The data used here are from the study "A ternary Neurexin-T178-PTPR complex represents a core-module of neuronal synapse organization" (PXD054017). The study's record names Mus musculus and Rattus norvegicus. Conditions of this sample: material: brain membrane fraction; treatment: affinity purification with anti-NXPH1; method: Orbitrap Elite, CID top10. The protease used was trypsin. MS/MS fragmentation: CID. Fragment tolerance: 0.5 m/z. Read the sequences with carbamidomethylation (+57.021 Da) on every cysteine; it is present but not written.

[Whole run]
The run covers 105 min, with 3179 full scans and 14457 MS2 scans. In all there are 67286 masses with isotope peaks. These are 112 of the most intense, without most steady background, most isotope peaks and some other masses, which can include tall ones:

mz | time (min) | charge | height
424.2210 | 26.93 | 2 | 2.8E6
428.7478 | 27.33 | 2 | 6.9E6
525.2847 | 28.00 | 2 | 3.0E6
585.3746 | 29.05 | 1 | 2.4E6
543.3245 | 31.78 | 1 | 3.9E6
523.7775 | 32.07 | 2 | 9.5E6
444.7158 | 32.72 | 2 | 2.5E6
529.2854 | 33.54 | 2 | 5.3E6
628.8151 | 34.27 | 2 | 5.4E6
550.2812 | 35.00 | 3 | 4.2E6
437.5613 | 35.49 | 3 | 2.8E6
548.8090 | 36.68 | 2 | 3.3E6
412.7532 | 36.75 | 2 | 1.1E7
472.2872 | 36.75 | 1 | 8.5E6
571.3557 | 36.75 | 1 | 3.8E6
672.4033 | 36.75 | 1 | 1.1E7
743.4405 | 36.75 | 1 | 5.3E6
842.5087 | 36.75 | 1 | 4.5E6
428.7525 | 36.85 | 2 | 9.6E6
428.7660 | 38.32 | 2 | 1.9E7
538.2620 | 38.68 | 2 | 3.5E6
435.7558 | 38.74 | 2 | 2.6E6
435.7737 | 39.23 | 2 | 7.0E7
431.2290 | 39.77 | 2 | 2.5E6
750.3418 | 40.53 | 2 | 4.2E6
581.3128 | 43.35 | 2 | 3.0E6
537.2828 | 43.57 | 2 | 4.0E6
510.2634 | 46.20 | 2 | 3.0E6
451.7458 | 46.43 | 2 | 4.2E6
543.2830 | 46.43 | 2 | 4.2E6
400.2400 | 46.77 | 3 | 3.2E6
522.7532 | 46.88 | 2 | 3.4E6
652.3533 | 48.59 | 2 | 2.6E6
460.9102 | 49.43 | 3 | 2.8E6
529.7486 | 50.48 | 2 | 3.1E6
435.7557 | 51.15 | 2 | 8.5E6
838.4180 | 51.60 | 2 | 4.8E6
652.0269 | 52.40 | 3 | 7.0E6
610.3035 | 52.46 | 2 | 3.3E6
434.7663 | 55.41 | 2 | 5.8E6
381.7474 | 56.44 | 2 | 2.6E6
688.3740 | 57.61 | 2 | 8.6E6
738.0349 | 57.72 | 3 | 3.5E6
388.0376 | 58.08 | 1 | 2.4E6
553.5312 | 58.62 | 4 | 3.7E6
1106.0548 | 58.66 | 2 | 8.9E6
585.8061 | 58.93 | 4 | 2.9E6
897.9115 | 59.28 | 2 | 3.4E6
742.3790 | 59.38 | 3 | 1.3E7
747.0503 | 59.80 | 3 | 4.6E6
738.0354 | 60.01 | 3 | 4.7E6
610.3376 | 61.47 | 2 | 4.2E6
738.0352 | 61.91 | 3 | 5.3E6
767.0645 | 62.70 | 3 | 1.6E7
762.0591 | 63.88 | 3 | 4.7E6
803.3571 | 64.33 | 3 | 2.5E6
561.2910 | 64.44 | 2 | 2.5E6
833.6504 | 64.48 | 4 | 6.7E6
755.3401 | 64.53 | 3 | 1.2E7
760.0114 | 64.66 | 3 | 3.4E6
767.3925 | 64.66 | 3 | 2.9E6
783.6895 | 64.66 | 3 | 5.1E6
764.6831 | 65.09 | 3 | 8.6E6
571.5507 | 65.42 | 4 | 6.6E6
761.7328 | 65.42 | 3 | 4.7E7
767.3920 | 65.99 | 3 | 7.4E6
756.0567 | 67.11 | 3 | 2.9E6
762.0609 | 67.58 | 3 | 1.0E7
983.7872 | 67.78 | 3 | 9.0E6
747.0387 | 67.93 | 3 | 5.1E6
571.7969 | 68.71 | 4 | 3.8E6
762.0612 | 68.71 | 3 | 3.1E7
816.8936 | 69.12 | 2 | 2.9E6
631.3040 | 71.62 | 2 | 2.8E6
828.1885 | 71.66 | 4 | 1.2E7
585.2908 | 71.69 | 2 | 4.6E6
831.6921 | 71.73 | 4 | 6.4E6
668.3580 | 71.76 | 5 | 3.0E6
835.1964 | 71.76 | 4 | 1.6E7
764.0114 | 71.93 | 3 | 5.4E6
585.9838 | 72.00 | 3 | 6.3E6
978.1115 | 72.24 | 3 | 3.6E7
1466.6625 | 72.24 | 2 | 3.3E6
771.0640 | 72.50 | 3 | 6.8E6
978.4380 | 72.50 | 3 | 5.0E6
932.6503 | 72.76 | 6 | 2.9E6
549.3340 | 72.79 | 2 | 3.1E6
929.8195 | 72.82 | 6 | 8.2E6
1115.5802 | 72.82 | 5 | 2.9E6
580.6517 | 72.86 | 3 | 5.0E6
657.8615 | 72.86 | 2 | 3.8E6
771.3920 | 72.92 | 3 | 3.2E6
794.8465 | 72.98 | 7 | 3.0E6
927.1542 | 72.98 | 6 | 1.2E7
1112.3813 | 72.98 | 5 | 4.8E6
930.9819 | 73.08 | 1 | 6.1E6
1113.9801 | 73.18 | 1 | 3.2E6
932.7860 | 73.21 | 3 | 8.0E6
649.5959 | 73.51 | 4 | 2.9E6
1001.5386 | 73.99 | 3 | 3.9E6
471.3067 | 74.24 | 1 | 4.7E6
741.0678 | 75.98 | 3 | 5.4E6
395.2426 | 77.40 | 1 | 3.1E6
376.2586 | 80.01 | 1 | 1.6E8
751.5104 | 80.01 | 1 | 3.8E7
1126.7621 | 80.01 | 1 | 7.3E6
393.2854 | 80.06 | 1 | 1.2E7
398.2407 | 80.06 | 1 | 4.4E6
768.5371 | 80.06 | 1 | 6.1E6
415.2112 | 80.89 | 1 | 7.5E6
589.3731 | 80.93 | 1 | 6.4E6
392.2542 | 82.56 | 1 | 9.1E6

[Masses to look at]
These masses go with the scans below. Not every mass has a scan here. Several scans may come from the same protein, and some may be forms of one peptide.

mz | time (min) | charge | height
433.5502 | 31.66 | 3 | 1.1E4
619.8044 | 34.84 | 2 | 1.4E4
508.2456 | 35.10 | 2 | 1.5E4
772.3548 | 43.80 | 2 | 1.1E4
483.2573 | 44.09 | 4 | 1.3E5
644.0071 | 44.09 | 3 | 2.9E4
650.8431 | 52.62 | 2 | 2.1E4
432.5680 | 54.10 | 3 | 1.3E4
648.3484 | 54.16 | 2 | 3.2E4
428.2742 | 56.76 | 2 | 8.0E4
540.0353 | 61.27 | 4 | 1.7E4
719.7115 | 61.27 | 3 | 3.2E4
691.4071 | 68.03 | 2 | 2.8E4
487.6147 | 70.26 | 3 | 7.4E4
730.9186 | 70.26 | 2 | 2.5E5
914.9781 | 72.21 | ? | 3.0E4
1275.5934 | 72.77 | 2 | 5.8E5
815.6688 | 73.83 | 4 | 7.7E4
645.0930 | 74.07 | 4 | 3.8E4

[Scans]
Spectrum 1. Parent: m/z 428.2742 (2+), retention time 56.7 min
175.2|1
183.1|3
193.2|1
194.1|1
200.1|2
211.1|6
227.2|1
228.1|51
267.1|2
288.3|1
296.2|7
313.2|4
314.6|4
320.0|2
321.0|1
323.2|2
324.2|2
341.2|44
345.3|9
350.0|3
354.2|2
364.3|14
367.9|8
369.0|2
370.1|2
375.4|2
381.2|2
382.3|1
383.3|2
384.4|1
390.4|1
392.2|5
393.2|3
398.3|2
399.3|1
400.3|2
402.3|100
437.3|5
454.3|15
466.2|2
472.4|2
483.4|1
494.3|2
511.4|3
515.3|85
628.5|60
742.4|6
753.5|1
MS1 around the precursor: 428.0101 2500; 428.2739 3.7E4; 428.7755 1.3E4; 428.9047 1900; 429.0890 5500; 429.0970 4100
Assigned peaks: 345.3 -> y3 +GLR | 402.3 -> y4 +G | 515.3 -> y5 +L | 628.5 -> y6 +I | 742.4 -> y7 +N | 228.1 -> b2 +LN | 341.2 -> b3 +I | 454.3 -> b4 +L | 511.4 -> b5 +G | 211.1 -> b2-NH3 | 437.3 -> b4-NH3 | 494.3 -> b5-NH3 | 200.1 -> a2 | 313.2 -> a3
Ranked matches:
1. LNILGGLR, 0.98
Protein: Mitochondrial adenyl nucleotide antiporter SLC25A23 (Slc25a23, Q6GQS1)

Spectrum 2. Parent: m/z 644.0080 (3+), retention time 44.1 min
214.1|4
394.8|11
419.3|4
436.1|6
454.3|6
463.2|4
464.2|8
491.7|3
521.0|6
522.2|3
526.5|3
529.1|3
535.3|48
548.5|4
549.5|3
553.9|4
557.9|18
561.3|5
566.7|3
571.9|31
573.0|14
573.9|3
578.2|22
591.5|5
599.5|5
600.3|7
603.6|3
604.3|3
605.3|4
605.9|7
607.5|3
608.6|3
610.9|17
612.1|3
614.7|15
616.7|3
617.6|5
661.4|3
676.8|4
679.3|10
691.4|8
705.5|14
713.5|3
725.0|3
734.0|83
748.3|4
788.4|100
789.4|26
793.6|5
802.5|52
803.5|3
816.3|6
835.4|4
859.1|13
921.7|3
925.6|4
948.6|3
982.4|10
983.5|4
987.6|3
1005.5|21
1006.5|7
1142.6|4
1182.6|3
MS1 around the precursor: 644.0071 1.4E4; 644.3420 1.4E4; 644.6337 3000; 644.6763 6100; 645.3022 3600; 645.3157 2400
Assigned peaks: 691.4 -> y7 | 788.4 -> y8 +P | 394.8 -> y8++ | 463.2 -> y9++ +H | 982.4 -> y10 +G | 491.7 -> y10++ | 548.5 -> y11++ +L | 1182.6 -> y12 +S | 734.0 -> y16++ | 802.5 -> y17++ +H | 535.3 -> y17+++ | 859.1 -> y18++ +I | 610.9 -> y19+++ +N | 214.1 -> b2 +VN | 464.2 -> b4 +IH | 748.3 -> b8 | 835.4 -> b9 +S | 948.6 -> b10 +L | 1005.5 -> b11 +G | 1142.6 -> b12 +H | 571.9 -> b12++ | 578.2 -> y6 or b6 | 705.5 -> y15++ or b15++ | 789.4 -> y8 M+1 | 983.5 -> y10 M+1 | 1006.5 -> b11 M+1
Ranked matches:
1. VNIHGGAVSLGHPIGMSGAR, 0.99
Protein: Acetyl-CoA acetyltransferase, mitochondrial (Acat1, Q8QZT1)

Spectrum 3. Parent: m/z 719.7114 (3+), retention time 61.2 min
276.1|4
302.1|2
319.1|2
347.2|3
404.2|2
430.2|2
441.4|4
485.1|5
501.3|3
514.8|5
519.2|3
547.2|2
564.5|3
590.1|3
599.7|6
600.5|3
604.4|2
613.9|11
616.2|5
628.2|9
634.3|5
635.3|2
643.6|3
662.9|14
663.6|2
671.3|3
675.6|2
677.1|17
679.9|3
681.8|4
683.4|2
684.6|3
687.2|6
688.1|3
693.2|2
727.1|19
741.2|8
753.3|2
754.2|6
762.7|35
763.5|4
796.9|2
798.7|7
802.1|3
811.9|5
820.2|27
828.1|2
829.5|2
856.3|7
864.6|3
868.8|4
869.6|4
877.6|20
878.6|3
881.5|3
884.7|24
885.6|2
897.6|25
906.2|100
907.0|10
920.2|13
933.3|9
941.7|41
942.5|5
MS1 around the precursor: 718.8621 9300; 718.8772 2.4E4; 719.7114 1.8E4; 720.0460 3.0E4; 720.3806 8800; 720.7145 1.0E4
Assigned peaks: 881.5 -> y8 | 727.1 -> y13++ | 762.7 -> y14++ +A | 820.2 -> y15++ +D | 877.6 -> y16++ +D | 906.2 -> y17++ +G | 941.7 -> y18++ +A | 628.2 -> y18+++ | 276.1 -> b3 +AGF | 347.2 -> b4 +A | 404.2 -> b5 +G | 519.2 -> b6 +D | 634.3 -> b7 +D | 616.2 -> b7-H2O | 677.1 -> y19+++ or a8 | 635.3 -> b7 M+1
Ranked matches:
1. AGFAGDDAPR[Deamidated]AVFPSIVGRPR, 0.90
Protein: Actin, cytoplasmic 2 (Actg1, P63260) (or a close relative)

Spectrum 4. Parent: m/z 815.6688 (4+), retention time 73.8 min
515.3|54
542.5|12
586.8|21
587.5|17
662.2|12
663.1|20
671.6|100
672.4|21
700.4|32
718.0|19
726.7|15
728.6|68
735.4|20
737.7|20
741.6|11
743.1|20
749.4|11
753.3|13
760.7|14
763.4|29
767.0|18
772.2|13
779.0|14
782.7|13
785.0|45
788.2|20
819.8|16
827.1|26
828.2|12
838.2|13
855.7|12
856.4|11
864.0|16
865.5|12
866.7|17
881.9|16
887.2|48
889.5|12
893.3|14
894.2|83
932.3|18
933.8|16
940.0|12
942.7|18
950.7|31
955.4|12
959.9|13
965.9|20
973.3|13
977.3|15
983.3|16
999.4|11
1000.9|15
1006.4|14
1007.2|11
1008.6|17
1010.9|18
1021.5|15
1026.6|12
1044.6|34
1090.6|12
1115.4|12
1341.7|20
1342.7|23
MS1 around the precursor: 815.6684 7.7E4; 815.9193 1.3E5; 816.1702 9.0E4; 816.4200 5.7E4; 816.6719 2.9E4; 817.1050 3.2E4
Assigned peaks: 515.3 -> y5 | 700.4 -> y7 +GQ | 1044.6 -> y10 +DTQ | 1115.4 -> y11 +A | 1341.7 -> y13 +PE | 671.6 -> y13++ | 785.0 -> y15++ +VQ | 894.2 -> y17++ +MS | 950.7 -> y18++ +L | 1008.6 -> b20++ | 1026.6 -> y10-H2O | 741.6 -> b8-H2O | 887.2 -> b18-H2O++
Ranked matches:
1. LFGLGASLLTQASTLMSVQPEADTQGQPSPSK, 0.90
Protein: Protein bassoon (Bsn, O88737)

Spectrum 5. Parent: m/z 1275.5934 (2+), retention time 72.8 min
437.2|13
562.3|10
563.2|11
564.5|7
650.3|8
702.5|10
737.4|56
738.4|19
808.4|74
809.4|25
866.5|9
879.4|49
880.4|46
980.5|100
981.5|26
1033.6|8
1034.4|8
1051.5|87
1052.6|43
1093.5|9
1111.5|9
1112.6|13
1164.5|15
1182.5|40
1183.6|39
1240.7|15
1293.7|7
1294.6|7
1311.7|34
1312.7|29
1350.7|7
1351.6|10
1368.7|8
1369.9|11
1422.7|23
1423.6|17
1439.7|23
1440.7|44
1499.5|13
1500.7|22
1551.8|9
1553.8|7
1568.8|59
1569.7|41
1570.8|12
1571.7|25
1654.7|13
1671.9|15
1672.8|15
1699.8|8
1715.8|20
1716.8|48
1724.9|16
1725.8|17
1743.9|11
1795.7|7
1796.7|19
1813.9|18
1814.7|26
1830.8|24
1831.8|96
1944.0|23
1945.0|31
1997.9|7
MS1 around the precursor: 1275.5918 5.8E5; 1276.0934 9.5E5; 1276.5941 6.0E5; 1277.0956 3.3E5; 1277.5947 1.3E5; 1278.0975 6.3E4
Assigned peaks: 563.2 -> y5 | 650.3 -> y6 +S | 737.4 -> y7 +S | 808.4 -> y8 +A | 879.4 -> y9 +A | 980.5 -> y10 +T | 1051.5 -> y11 +A | 1182.5 -> y12 +M | 1311.7 -> y13 +E | 1439.7 -> y14 +Q | 1568.8 -> y15 +E | 1715.8 -> y16 +F | 1830.8 -> y17 +D | 1944.0 -> y18 +L | 437.2 -> b3 +LCY | 1111.5 -> b9 | 1368.7 -> b11 +QE | 1813.9 -> b16 | 1033.6 -> y11-H2O | 1164.5 -> y12-H2O | 1293.7 -> y13-H2O | 1422.7 -> y14-NH3 | 1997.9 -> y19-NH3 | 1093.5 -> b9-H2O | 1350.7 -> b11-H2O | 1351.6 -> b11-NH3 | 1553.8 -> b13-NH3 | 1654.7 -> b14-NH3 | 1795.7 -> b16-H2O | 1796.7 -> b16-NH3 | 738.4 -> y7 M+1 | 809.4 -> y8 M+1 | 981.5 -> y10 M+1 | 1052.6 -> y11 M+1 | 1312.7 -> y13 M+1 | 1423.6 -> y14-NH3 M+1 | 1569.7 -> y15 M+1 | 1945.0 -> y18 M+1
Ranked matches:
1. LCYVALDFEQEMATAASSSSLEK, 0.99
Protein: Actin, cytoplasmic 2 (Actg1, P63260) (or a close relative)

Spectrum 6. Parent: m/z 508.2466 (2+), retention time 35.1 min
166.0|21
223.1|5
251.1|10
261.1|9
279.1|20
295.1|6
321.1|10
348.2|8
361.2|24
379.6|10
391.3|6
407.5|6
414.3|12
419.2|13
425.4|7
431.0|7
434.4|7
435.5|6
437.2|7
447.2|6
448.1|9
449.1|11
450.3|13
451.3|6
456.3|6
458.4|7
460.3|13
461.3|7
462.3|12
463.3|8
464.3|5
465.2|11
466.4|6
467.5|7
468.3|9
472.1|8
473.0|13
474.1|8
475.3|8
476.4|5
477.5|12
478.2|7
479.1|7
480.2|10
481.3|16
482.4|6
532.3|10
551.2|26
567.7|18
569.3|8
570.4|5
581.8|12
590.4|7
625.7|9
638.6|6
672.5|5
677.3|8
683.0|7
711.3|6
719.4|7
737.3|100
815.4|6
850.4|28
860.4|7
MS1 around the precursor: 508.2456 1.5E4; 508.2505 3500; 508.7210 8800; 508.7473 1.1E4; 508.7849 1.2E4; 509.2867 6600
Assigned peaks: 321.1 -> y3 +SSK | 450.3 -> y4 +E | 551.2 -> y5 +T | 737.3 -> y6 +W | 850.4 -> y7 +I | 166.0 -> b1 +[Formyl]-H | 279.1 -> b2 +I | 465.2 -> b3 +W | 719.4 -> y6-H2O | 261.1 -> b2-H2O | 447.2 -> b3-H2O | 677.3 -> b5-H2O | 251.1 -> a2 | 437.2 -> a3
Ranked matches:
1. [Formyl]-HIWTESSK, 0.85
Protein: Neurexophilin-1 (Nxph1, Q61200)

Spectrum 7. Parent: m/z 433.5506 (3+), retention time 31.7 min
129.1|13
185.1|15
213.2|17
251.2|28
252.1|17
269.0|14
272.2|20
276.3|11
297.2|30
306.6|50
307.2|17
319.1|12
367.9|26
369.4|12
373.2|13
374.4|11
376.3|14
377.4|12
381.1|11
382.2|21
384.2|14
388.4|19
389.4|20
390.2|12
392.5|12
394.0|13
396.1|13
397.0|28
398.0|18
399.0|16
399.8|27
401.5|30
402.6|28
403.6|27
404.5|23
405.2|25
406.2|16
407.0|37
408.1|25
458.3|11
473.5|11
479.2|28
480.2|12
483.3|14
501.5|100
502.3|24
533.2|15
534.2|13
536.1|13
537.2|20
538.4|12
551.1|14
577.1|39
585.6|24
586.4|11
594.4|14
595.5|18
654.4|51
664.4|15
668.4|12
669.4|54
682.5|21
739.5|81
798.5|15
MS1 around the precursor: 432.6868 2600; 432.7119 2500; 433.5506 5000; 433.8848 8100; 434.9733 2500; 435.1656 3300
Assigned peaks: none
Ranked matches: no reliable match

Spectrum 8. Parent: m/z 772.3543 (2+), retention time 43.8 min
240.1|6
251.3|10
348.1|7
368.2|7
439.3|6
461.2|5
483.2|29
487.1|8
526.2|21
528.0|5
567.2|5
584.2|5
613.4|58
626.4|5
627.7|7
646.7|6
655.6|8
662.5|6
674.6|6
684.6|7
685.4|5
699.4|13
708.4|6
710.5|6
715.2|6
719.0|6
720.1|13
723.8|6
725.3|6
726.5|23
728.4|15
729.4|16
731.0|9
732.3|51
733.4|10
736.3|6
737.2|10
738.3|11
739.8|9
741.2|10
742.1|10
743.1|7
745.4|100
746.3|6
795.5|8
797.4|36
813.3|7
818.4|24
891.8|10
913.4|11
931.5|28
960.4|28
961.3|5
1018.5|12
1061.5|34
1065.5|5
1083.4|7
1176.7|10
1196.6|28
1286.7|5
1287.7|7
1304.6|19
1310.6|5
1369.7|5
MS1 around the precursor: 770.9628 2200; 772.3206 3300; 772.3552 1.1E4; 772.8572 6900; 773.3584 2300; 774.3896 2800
Assigned peaks: 439.3 -> y3 +YTR | 526.2 -> y4 +S | 613.4 -> y5 +S | 726.5 -> y6 +L | 797.4 -> y7 +A | 960.4 -> y8 +Y | 1061.5 -> y9 +T | 1176.7 -> y10 +D | 1304.6 -> y11 +Q | 240.1 -> b2 +QE[Dehydrated] | 368.2 -> b3 +Q | 483.2 -> b4 +D | 584.2 -> b5 +T | 818.4 -> b7 +YA | 931.5 -> b8 +L | 1018.5 -> b9 +S | 1369.7 -> b12 +SYT | 1286.7 -> y11-H2O | 1287.7 -> y11-NH3 | 699.4 -> y12-H2O++ | 567.2 -> b5-NH3 | 729.4 -> b6-H2O | 913.4 -> b8-H2O | 961.3 -> y8 M+1
Ranked matches:
1. QE[Dehydrated]QDTYALSSYTR, 0.85
Protein: Acetyl-CoA acetyltransferase, mitochondrial (Acat1, Q8QZT1)

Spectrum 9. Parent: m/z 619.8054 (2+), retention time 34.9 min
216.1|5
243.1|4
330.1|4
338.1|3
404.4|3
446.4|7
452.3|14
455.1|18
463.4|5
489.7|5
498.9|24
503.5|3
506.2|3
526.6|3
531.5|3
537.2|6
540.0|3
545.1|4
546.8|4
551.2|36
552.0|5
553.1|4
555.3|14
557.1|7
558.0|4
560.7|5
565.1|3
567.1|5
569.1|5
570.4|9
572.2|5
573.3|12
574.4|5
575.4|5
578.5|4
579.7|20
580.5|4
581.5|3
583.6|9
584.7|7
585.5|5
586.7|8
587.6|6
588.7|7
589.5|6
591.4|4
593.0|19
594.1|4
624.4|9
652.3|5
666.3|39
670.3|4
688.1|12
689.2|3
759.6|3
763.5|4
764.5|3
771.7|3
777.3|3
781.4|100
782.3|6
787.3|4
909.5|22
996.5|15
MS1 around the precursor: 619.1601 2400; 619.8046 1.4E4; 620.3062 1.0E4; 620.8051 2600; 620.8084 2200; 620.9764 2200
Assigned peaks: 338.1 -> y2 +YR | 452.3 -> y3 +N | 551.2 -> y4 +V | 666.3 -> y5 +D | 781.4 -> y6 +D | 909.5 -> y7 +K | 455.1 -> y7++ | 996.5 -> y8 +S | 498.9 -> y8++ | 243.1 -> b2 +[Formyl]-TL | 330.1 -> b3 +S | 573.3 -> b5 +KD | 787.3 -> b7 +DV | 670.3 -> b6-H2O | 555.3 -> y9++ or b5-H2O | 552.0 -> y4 M+1 | 574.4 -> b5 M+1 | 782.3 -> y6 M+1
Ranked matches:
1. [Formyl]-TLSKDDVNYR, 0.80
2. T[Formyl]LSKDDVNYR, 0.10
Localization is not certain.
Protein: Phosphatidylserine synthase 1 (Ptdss1, Q99LH2)

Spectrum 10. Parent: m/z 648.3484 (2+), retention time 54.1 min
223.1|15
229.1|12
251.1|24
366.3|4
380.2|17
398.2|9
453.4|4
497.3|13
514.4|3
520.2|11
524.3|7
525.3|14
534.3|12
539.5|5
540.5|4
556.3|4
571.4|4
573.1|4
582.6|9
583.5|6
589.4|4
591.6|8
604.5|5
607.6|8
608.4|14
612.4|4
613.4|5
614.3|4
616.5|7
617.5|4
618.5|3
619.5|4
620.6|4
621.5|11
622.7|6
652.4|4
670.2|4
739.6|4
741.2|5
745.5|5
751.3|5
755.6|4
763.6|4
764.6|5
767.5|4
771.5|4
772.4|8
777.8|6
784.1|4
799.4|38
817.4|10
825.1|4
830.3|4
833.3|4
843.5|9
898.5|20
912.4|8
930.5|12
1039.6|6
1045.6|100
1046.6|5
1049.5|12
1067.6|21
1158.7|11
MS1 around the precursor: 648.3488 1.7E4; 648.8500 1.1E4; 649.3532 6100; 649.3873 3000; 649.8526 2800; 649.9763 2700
Assigned peaks: 229.1 -> y2 +PL | 366.3 -> y3 +H | 524.3 -> y5 +AS | 652.4 -> y6 +Q | 799.4 -> y7 +F | 898.5 -> y8 +V | 1045.6 -> y9 +F | 1158.7 -> y10 +I | 251.1 -> b2 +HI | 398.2 -> b3 +F | 497.3 -> b4 +V | 772.4 -> b6 +FQ | 843.5 -> b7 +A | 930.5 -> b8 +S | 1067.6 -> b9 +H | 534.3 -> b9++ | 380.2 -> b3-H2O | 912.4 -> b8-H2O | 1049.5 -> b9-H2O | 223.1 -> a2 | 1039.6 -> a9 | 1046.6 -> y9 M+1
Ranked matches:
1. HIFVFQASHPL, 0.99
Protein: Phosphatidylserine synthase 1 (Ptdss1, Q99LH2)

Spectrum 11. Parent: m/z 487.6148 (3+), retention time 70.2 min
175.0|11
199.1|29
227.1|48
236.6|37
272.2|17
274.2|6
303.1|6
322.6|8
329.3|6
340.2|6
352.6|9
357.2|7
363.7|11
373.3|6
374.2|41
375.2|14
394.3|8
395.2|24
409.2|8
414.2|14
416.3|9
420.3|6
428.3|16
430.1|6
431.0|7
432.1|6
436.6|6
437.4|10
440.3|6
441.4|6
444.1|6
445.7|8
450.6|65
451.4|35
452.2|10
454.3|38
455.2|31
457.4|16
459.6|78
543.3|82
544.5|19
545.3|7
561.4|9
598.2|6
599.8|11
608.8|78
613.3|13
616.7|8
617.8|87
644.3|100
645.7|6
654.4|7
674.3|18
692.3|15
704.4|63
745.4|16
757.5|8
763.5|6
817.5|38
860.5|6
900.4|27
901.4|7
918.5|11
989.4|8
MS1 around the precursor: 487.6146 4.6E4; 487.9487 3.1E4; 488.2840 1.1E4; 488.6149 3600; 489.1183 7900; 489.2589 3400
Assigned peaks: 175.0 -> y1 +R | 274.2 -> y2 +V | 375.2 -> y3 +T | 236.6 -> y4++ +P | 543.3 -> y5 +A | 272.2 -> y5++ | 644.3 -> y6 +T | 322.6 -> y6++ | 757.5 -> y7 +I | 617.8 -> y11++ | 674.3 -> y12++ +L | 227.1 -> b2 +IL | 374.2 -> b3 +F | 704.4 -> b6 +IGC | 352.6 -> b6++ | 817.5 -> b7 +I | 409.2 -> b7++ | 918.5 -> b8 +T | 989.4 -> b9 +A | 454.3 -> y4-H2O | 199.1 -> a2 | 459.6 -> y8++ or b8++ | 900.4 -> y8-NH3 or b8-H2O
Ranked matches:
1. ILFIGCITAPTVR, 0.99
Protein: Phosphatidylserine synthase 1 (Ptdss1, Q99LH2)

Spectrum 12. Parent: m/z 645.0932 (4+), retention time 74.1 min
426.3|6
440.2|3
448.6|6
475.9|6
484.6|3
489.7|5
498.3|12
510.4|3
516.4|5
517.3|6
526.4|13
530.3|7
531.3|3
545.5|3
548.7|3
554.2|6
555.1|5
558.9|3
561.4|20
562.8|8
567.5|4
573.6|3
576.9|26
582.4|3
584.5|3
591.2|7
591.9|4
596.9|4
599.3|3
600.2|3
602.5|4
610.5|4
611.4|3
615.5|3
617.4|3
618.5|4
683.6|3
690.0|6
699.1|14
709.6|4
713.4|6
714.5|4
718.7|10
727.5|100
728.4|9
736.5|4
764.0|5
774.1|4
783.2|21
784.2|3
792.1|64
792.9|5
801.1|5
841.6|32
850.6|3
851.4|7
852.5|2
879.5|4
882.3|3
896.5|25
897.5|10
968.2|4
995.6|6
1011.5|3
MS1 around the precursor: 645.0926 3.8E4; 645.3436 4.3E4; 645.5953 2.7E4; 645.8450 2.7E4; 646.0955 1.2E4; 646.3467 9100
Assigned peaks: none
Ranked matches: none found

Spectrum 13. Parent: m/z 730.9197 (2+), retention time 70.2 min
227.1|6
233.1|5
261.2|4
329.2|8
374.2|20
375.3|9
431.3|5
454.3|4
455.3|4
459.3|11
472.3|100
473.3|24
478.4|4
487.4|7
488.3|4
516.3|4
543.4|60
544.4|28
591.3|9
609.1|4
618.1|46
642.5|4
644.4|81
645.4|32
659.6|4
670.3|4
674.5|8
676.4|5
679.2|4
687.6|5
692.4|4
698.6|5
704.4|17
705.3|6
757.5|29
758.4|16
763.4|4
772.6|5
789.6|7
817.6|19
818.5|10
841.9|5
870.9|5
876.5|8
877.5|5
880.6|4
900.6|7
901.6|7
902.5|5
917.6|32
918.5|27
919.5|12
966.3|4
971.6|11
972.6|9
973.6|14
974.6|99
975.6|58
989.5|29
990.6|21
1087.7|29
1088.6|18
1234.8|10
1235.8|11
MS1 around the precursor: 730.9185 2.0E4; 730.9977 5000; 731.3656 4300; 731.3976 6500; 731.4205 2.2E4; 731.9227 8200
Same neutral mass as scan 11, at another charge and at about the same time. Shared peaks include that scan's b7, b9, y3, y5, y6, y7, y11++ and y12++.
Assigned peaks: 375.3 -> y3 +TVR | 472.3 -> y4 +P | 543.4 -> y5 +A | 644.4 -> y6 +T | 757.5 -> y7 +I | 917.6 -> y8 +C | 974.6 -> y9 +G | 1087.7 -> y10 +I | 1234.8 -> y11 +F | 618.1 -> y11++ | 674.5 -> y12++ +L | 227.1 -> b2 +IL | 374.2 -> b3 +F | 487.4 -> b4 +I | 544.4 -> b5 +G | 704.4 -> b6 +C | 817.6 -> b7 +I | 989.5 -> b9 +TA | 454.3 -> y4-H2O | 971.6 -> b9-H2O | 516.3 -> a5 | 676.4 -> a6 | 789.6 -> a7 | 459.3 -> a4 or y8++ | 473.3 -> y4 M+1 | 645.4 -> y6 M+1 | 705.3 -> b6 M+1 | 758.4 -> y7 M+1 | 818.5 -> b7 M+1 | 972.6 -> b9-H2O M+1 | 975.6 -> y9 M+1 | 990.6 -> b9 M+1 | 1088.6 -> y10 M+1
Ranked matches:
1. ILFIGCITAPTVR, 0.99
Protein: Phosphatidylserine synthase 1 (Ptdss1, Q99LH2)

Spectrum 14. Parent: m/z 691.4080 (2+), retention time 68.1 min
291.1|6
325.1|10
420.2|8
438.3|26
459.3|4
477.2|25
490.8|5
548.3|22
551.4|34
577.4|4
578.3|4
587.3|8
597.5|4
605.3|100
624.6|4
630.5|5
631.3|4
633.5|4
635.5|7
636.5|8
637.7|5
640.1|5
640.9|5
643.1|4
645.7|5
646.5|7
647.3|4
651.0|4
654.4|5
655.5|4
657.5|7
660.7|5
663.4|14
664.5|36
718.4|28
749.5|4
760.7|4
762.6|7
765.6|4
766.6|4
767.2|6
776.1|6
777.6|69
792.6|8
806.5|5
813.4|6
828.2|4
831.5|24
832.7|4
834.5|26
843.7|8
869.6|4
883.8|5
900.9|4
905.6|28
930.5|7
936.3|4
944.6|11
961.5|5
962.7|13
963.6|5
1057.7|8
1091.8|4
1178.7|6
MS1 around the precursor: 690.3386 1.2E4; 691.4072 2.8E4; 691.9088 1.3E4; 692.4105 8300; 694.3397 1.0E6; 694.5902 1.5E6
Assigned peaks: 291.1 -> y3 +SGK | 477.2 -> y5 +GE | 548.3 -> y6 +A | 605.3 -> y7 +G | 718.4 -> y8 +L | 831.5 -> y9 +L | 1057.7 -> y11 +LL | 325.1 -> b3 +D[Dehydrated]VK | 438.3 -> b4 +L | 551.4 -> b5 +L | 664.5 -> b6 +L | 777.6 -> b7 +L | 834.5 -> b8 +G | 905.6 -> b9 +A | 962.7 -> b10 +G | 1178.7 -> b12 +ES | 459.3 -> y5-H2O | 587.3 -> y7-H2O | 813.4 -> y9-H2O | 646.5 -> b6-H2O | 636.5 -> a6 | 944.6 -> y10 or b10-H2O | 832.7 -> y9 M+1 | 963.6 -> b10 M+1
Ranked matches:
1. D[Dehydrated]VKLLLLGAGESGK, 0.85
Protein: Guanine nucleotide-binding protein G(o) subunit alpha (Gnao1, P18872)

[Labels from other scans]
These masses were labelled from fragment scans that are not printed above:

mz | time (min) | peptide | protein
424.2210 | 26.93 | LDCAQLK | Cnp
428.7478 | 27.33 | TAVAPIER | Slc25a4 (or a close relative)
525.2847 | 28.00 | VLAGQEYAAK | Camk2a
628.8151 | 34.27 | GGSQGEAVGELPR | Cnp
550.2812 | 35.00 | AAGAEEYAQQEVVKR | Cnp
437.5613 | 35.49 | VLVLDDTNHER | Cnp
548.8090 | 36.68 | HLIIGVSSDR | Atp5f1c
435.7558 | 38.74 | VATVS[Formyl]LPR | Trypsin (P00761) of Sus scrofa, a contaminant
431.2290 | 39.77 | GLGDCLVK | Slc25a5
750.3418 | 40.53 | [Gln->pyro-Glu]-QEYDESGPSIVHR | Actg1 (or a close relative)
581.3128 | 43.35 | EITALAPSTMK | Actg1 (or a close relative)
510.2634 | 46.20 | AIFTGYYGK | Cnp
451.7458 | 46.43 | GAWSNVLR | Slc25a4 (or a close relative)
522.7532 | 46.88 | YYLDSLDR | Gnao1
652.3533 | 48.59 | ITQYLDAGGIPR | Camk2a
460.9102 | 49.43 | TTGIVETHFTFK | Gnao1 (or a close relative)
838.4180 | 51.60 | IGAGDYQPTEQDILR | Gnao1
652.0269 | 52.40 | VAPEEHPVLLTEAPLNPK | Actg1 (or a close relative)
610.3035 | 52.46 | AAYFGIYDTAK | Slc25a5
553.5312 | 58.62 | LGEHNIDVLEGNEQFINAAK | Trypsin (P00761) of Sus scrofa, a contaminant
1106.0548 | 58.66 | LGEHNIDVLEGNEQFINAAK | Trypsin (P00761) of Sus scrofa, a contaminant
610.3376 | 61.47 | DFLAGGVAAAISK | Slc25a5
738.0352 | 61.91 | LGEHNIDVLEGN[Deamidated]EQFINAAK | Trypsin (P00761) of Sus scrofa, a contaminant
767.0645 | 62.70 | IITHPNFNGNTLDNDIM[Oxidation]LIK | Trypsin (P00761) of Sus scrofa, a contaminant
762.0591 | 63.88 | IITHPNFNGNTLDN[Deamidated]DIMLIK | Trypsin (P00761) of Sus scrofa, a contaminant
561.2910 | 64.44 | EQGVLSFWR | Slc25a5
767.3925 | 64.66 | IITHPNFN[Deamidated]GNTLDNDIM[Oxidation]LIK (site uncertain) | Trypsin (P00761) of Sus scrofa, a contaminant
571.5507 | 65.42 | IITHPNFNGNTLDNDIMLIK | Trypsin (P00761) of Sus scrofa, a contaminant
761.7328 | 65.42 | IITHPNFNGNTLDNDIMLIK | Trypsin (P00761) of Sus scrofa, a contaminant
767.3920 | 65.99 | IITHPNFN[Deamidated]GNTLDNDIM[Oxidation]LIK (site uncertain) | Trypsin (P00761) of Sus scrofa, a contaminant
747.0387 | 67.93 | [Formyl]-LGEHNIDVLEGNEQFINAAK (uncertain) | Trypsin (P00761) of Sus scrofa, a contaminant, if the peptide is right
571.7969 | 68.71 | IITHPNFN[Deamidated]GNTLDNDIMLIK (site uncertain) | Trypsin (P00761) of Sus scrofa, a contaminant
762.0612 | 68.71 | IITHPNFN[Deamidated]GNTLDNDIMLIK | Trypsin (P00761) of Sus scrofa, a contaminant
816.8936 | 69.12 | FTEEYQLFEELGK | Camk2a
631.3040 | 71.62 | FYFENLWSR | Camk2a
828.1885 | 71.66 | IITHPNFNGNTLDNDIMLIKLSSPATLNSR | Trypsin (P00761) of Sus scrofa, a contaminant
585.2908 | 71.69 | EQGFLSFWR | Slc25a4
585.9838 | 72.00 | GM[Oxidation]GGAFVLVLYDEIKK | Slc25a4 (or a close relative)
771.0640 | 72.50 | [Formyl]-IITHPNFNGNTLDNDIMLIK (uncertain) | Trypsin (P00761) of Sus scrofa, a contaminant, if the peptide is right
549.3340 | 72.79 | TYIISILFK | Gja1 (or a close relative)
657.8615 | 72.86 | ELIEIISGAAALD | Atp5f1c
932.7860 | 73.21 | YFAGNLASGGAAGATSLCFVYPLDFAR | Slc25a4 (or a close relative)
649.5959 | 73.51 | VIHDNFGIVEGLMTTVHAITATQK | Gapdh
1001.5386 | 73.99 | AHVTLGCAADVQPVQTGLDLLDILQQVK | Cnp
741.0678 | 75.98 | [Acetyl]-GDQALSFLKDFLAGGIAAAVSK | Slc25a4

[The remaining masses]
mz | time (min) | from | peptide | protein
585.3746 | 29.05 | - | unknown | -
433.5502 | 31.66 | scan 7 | unknown | -
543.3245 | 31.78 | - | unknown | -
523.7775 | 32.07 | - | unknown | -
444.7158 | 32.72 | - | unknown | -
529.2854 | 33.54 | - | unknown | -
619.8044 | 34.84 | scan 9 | [Formyl]-TLSKDDVNYR (site uncertain) | Ptdss1
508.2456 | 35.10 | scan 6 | [Formyl]-HIWTESSK | Nxph1
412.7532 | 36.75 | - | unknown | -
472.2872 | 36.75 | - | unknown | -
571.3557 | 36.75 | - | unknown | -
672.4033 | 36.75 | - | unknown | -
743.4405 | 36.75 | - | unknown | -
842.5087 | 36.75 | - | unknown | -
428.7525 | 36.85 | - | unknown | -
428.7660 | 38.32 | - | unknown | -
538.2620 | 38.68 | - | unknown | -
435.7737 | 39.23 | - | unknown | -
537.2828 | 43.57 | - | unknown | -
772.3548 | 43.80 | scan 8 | QE[Dehydrated]QDTYALSSYTR | Acat1
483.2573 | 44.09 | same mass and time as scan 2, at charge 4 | VNIHGGAVSLGHPIGMSGAR | Acat1
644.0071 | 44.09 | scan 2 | VNIHGGAVSLGHPIGMSGAR | Acat1
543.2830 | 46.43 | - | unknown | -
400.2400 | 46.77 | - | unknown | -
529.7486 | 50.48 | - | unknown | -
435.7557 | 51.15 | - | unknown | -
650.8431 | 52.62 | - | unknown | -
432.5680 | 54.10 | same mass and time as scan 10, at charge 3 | HIFVFQASHPL | Ptdss1
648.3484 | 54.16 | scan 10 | HIFVFQASHPL | Ptdss1
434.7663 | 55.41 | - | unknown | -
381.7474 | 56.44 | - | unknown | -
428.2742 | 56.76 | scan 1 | LNILGGLR | Slc25a23
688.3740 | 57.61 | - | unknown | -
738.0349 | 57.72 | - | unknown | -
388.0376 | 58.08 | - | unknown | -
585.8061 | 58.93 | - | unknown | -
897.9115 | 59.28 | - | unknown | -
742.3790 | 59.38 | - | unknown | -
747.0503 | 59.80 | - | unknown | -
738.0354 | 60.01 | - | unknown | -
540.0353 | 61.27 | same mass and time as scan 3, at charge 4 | AGFAGDDAPR[Deamidated]AVFPSIVGRPR | Actg1 (or a close relative)
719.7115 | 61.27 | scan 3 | AGFAGDDAPR[Deamidated]AVFPSIVGRPR | Actg1 (or a close relative)
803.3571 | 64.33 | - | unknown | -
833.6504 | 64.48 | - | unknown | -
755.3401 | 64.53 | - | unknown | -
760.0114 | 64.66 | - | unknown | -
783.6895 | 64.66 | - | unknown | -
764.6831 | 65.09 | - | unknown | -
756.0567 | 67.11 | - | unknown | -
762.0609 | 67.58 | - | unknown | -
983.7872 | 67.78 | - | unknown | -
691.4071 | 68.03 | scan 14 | D[Dehydrated]VKLLLLGAGESGK | Gnao1
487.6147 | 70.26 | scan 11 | ILFIGCITAPTVR | Ptdss1
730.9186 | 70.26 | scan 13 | ILFIGCITAPTVR | Ptdss1
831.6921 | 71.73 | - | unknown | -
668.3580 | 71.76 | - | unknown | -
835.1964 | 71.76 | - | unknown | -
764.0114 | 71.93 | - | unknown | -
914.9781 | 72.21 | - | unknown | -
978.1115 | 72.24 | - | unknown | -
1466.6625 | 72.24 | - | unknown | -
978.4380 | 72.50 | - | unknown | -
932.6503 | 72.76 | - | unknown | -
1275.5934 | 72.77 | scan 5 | LCYVALDFEQEMATAASSSSLEK | Actg1 (or a close relative)
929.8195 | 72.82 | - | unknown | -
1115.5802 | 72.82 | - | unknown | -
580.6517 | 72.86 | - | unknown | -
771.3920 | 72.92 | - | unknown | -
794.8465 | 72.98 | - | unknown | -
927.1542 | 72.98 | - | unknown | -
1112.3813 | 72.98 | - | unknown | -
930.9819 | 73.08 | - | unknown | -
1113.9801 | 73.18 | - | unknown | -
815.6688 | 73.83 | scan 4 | LFGLGASLLTQASTLMSVQPEADTQGQPSPSK | Bsn
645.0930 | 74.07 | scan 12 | unknown | -
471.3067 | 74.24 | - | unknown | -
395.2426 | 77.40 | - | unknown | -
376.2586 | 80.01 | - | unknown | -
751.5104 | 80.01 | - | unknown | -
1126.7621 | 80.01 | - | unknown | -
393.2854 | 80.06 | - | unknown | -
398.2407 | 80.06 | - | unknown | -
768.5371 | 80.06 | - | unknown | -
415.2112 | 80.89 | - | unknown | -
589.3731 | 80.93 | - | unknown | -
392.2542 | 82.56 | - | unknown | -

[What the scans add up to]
- Scans 2 and 8: 2 peptides of Acetyl-CoA acetyltransferase, mitochondrial (Acat1, Q8QZT1). These scans cover residues 206-218 and 371-390 of its 424 residues.
- Scans 3 and 5: 2 peptides of Actin, cytoplasmic 2 (Actg1, P63260). These scans cover residues 19-39 and 216-238 of its 375 residues. Each could also come from a close relative.
- Scans 9, 10, 11 and 13: 3 peptides of Phosphatidylserine synthase 1 (Ptdss1, Q99LH2). These scans cover residues 9-18, 309-319 and 324-336 of its 473 residues.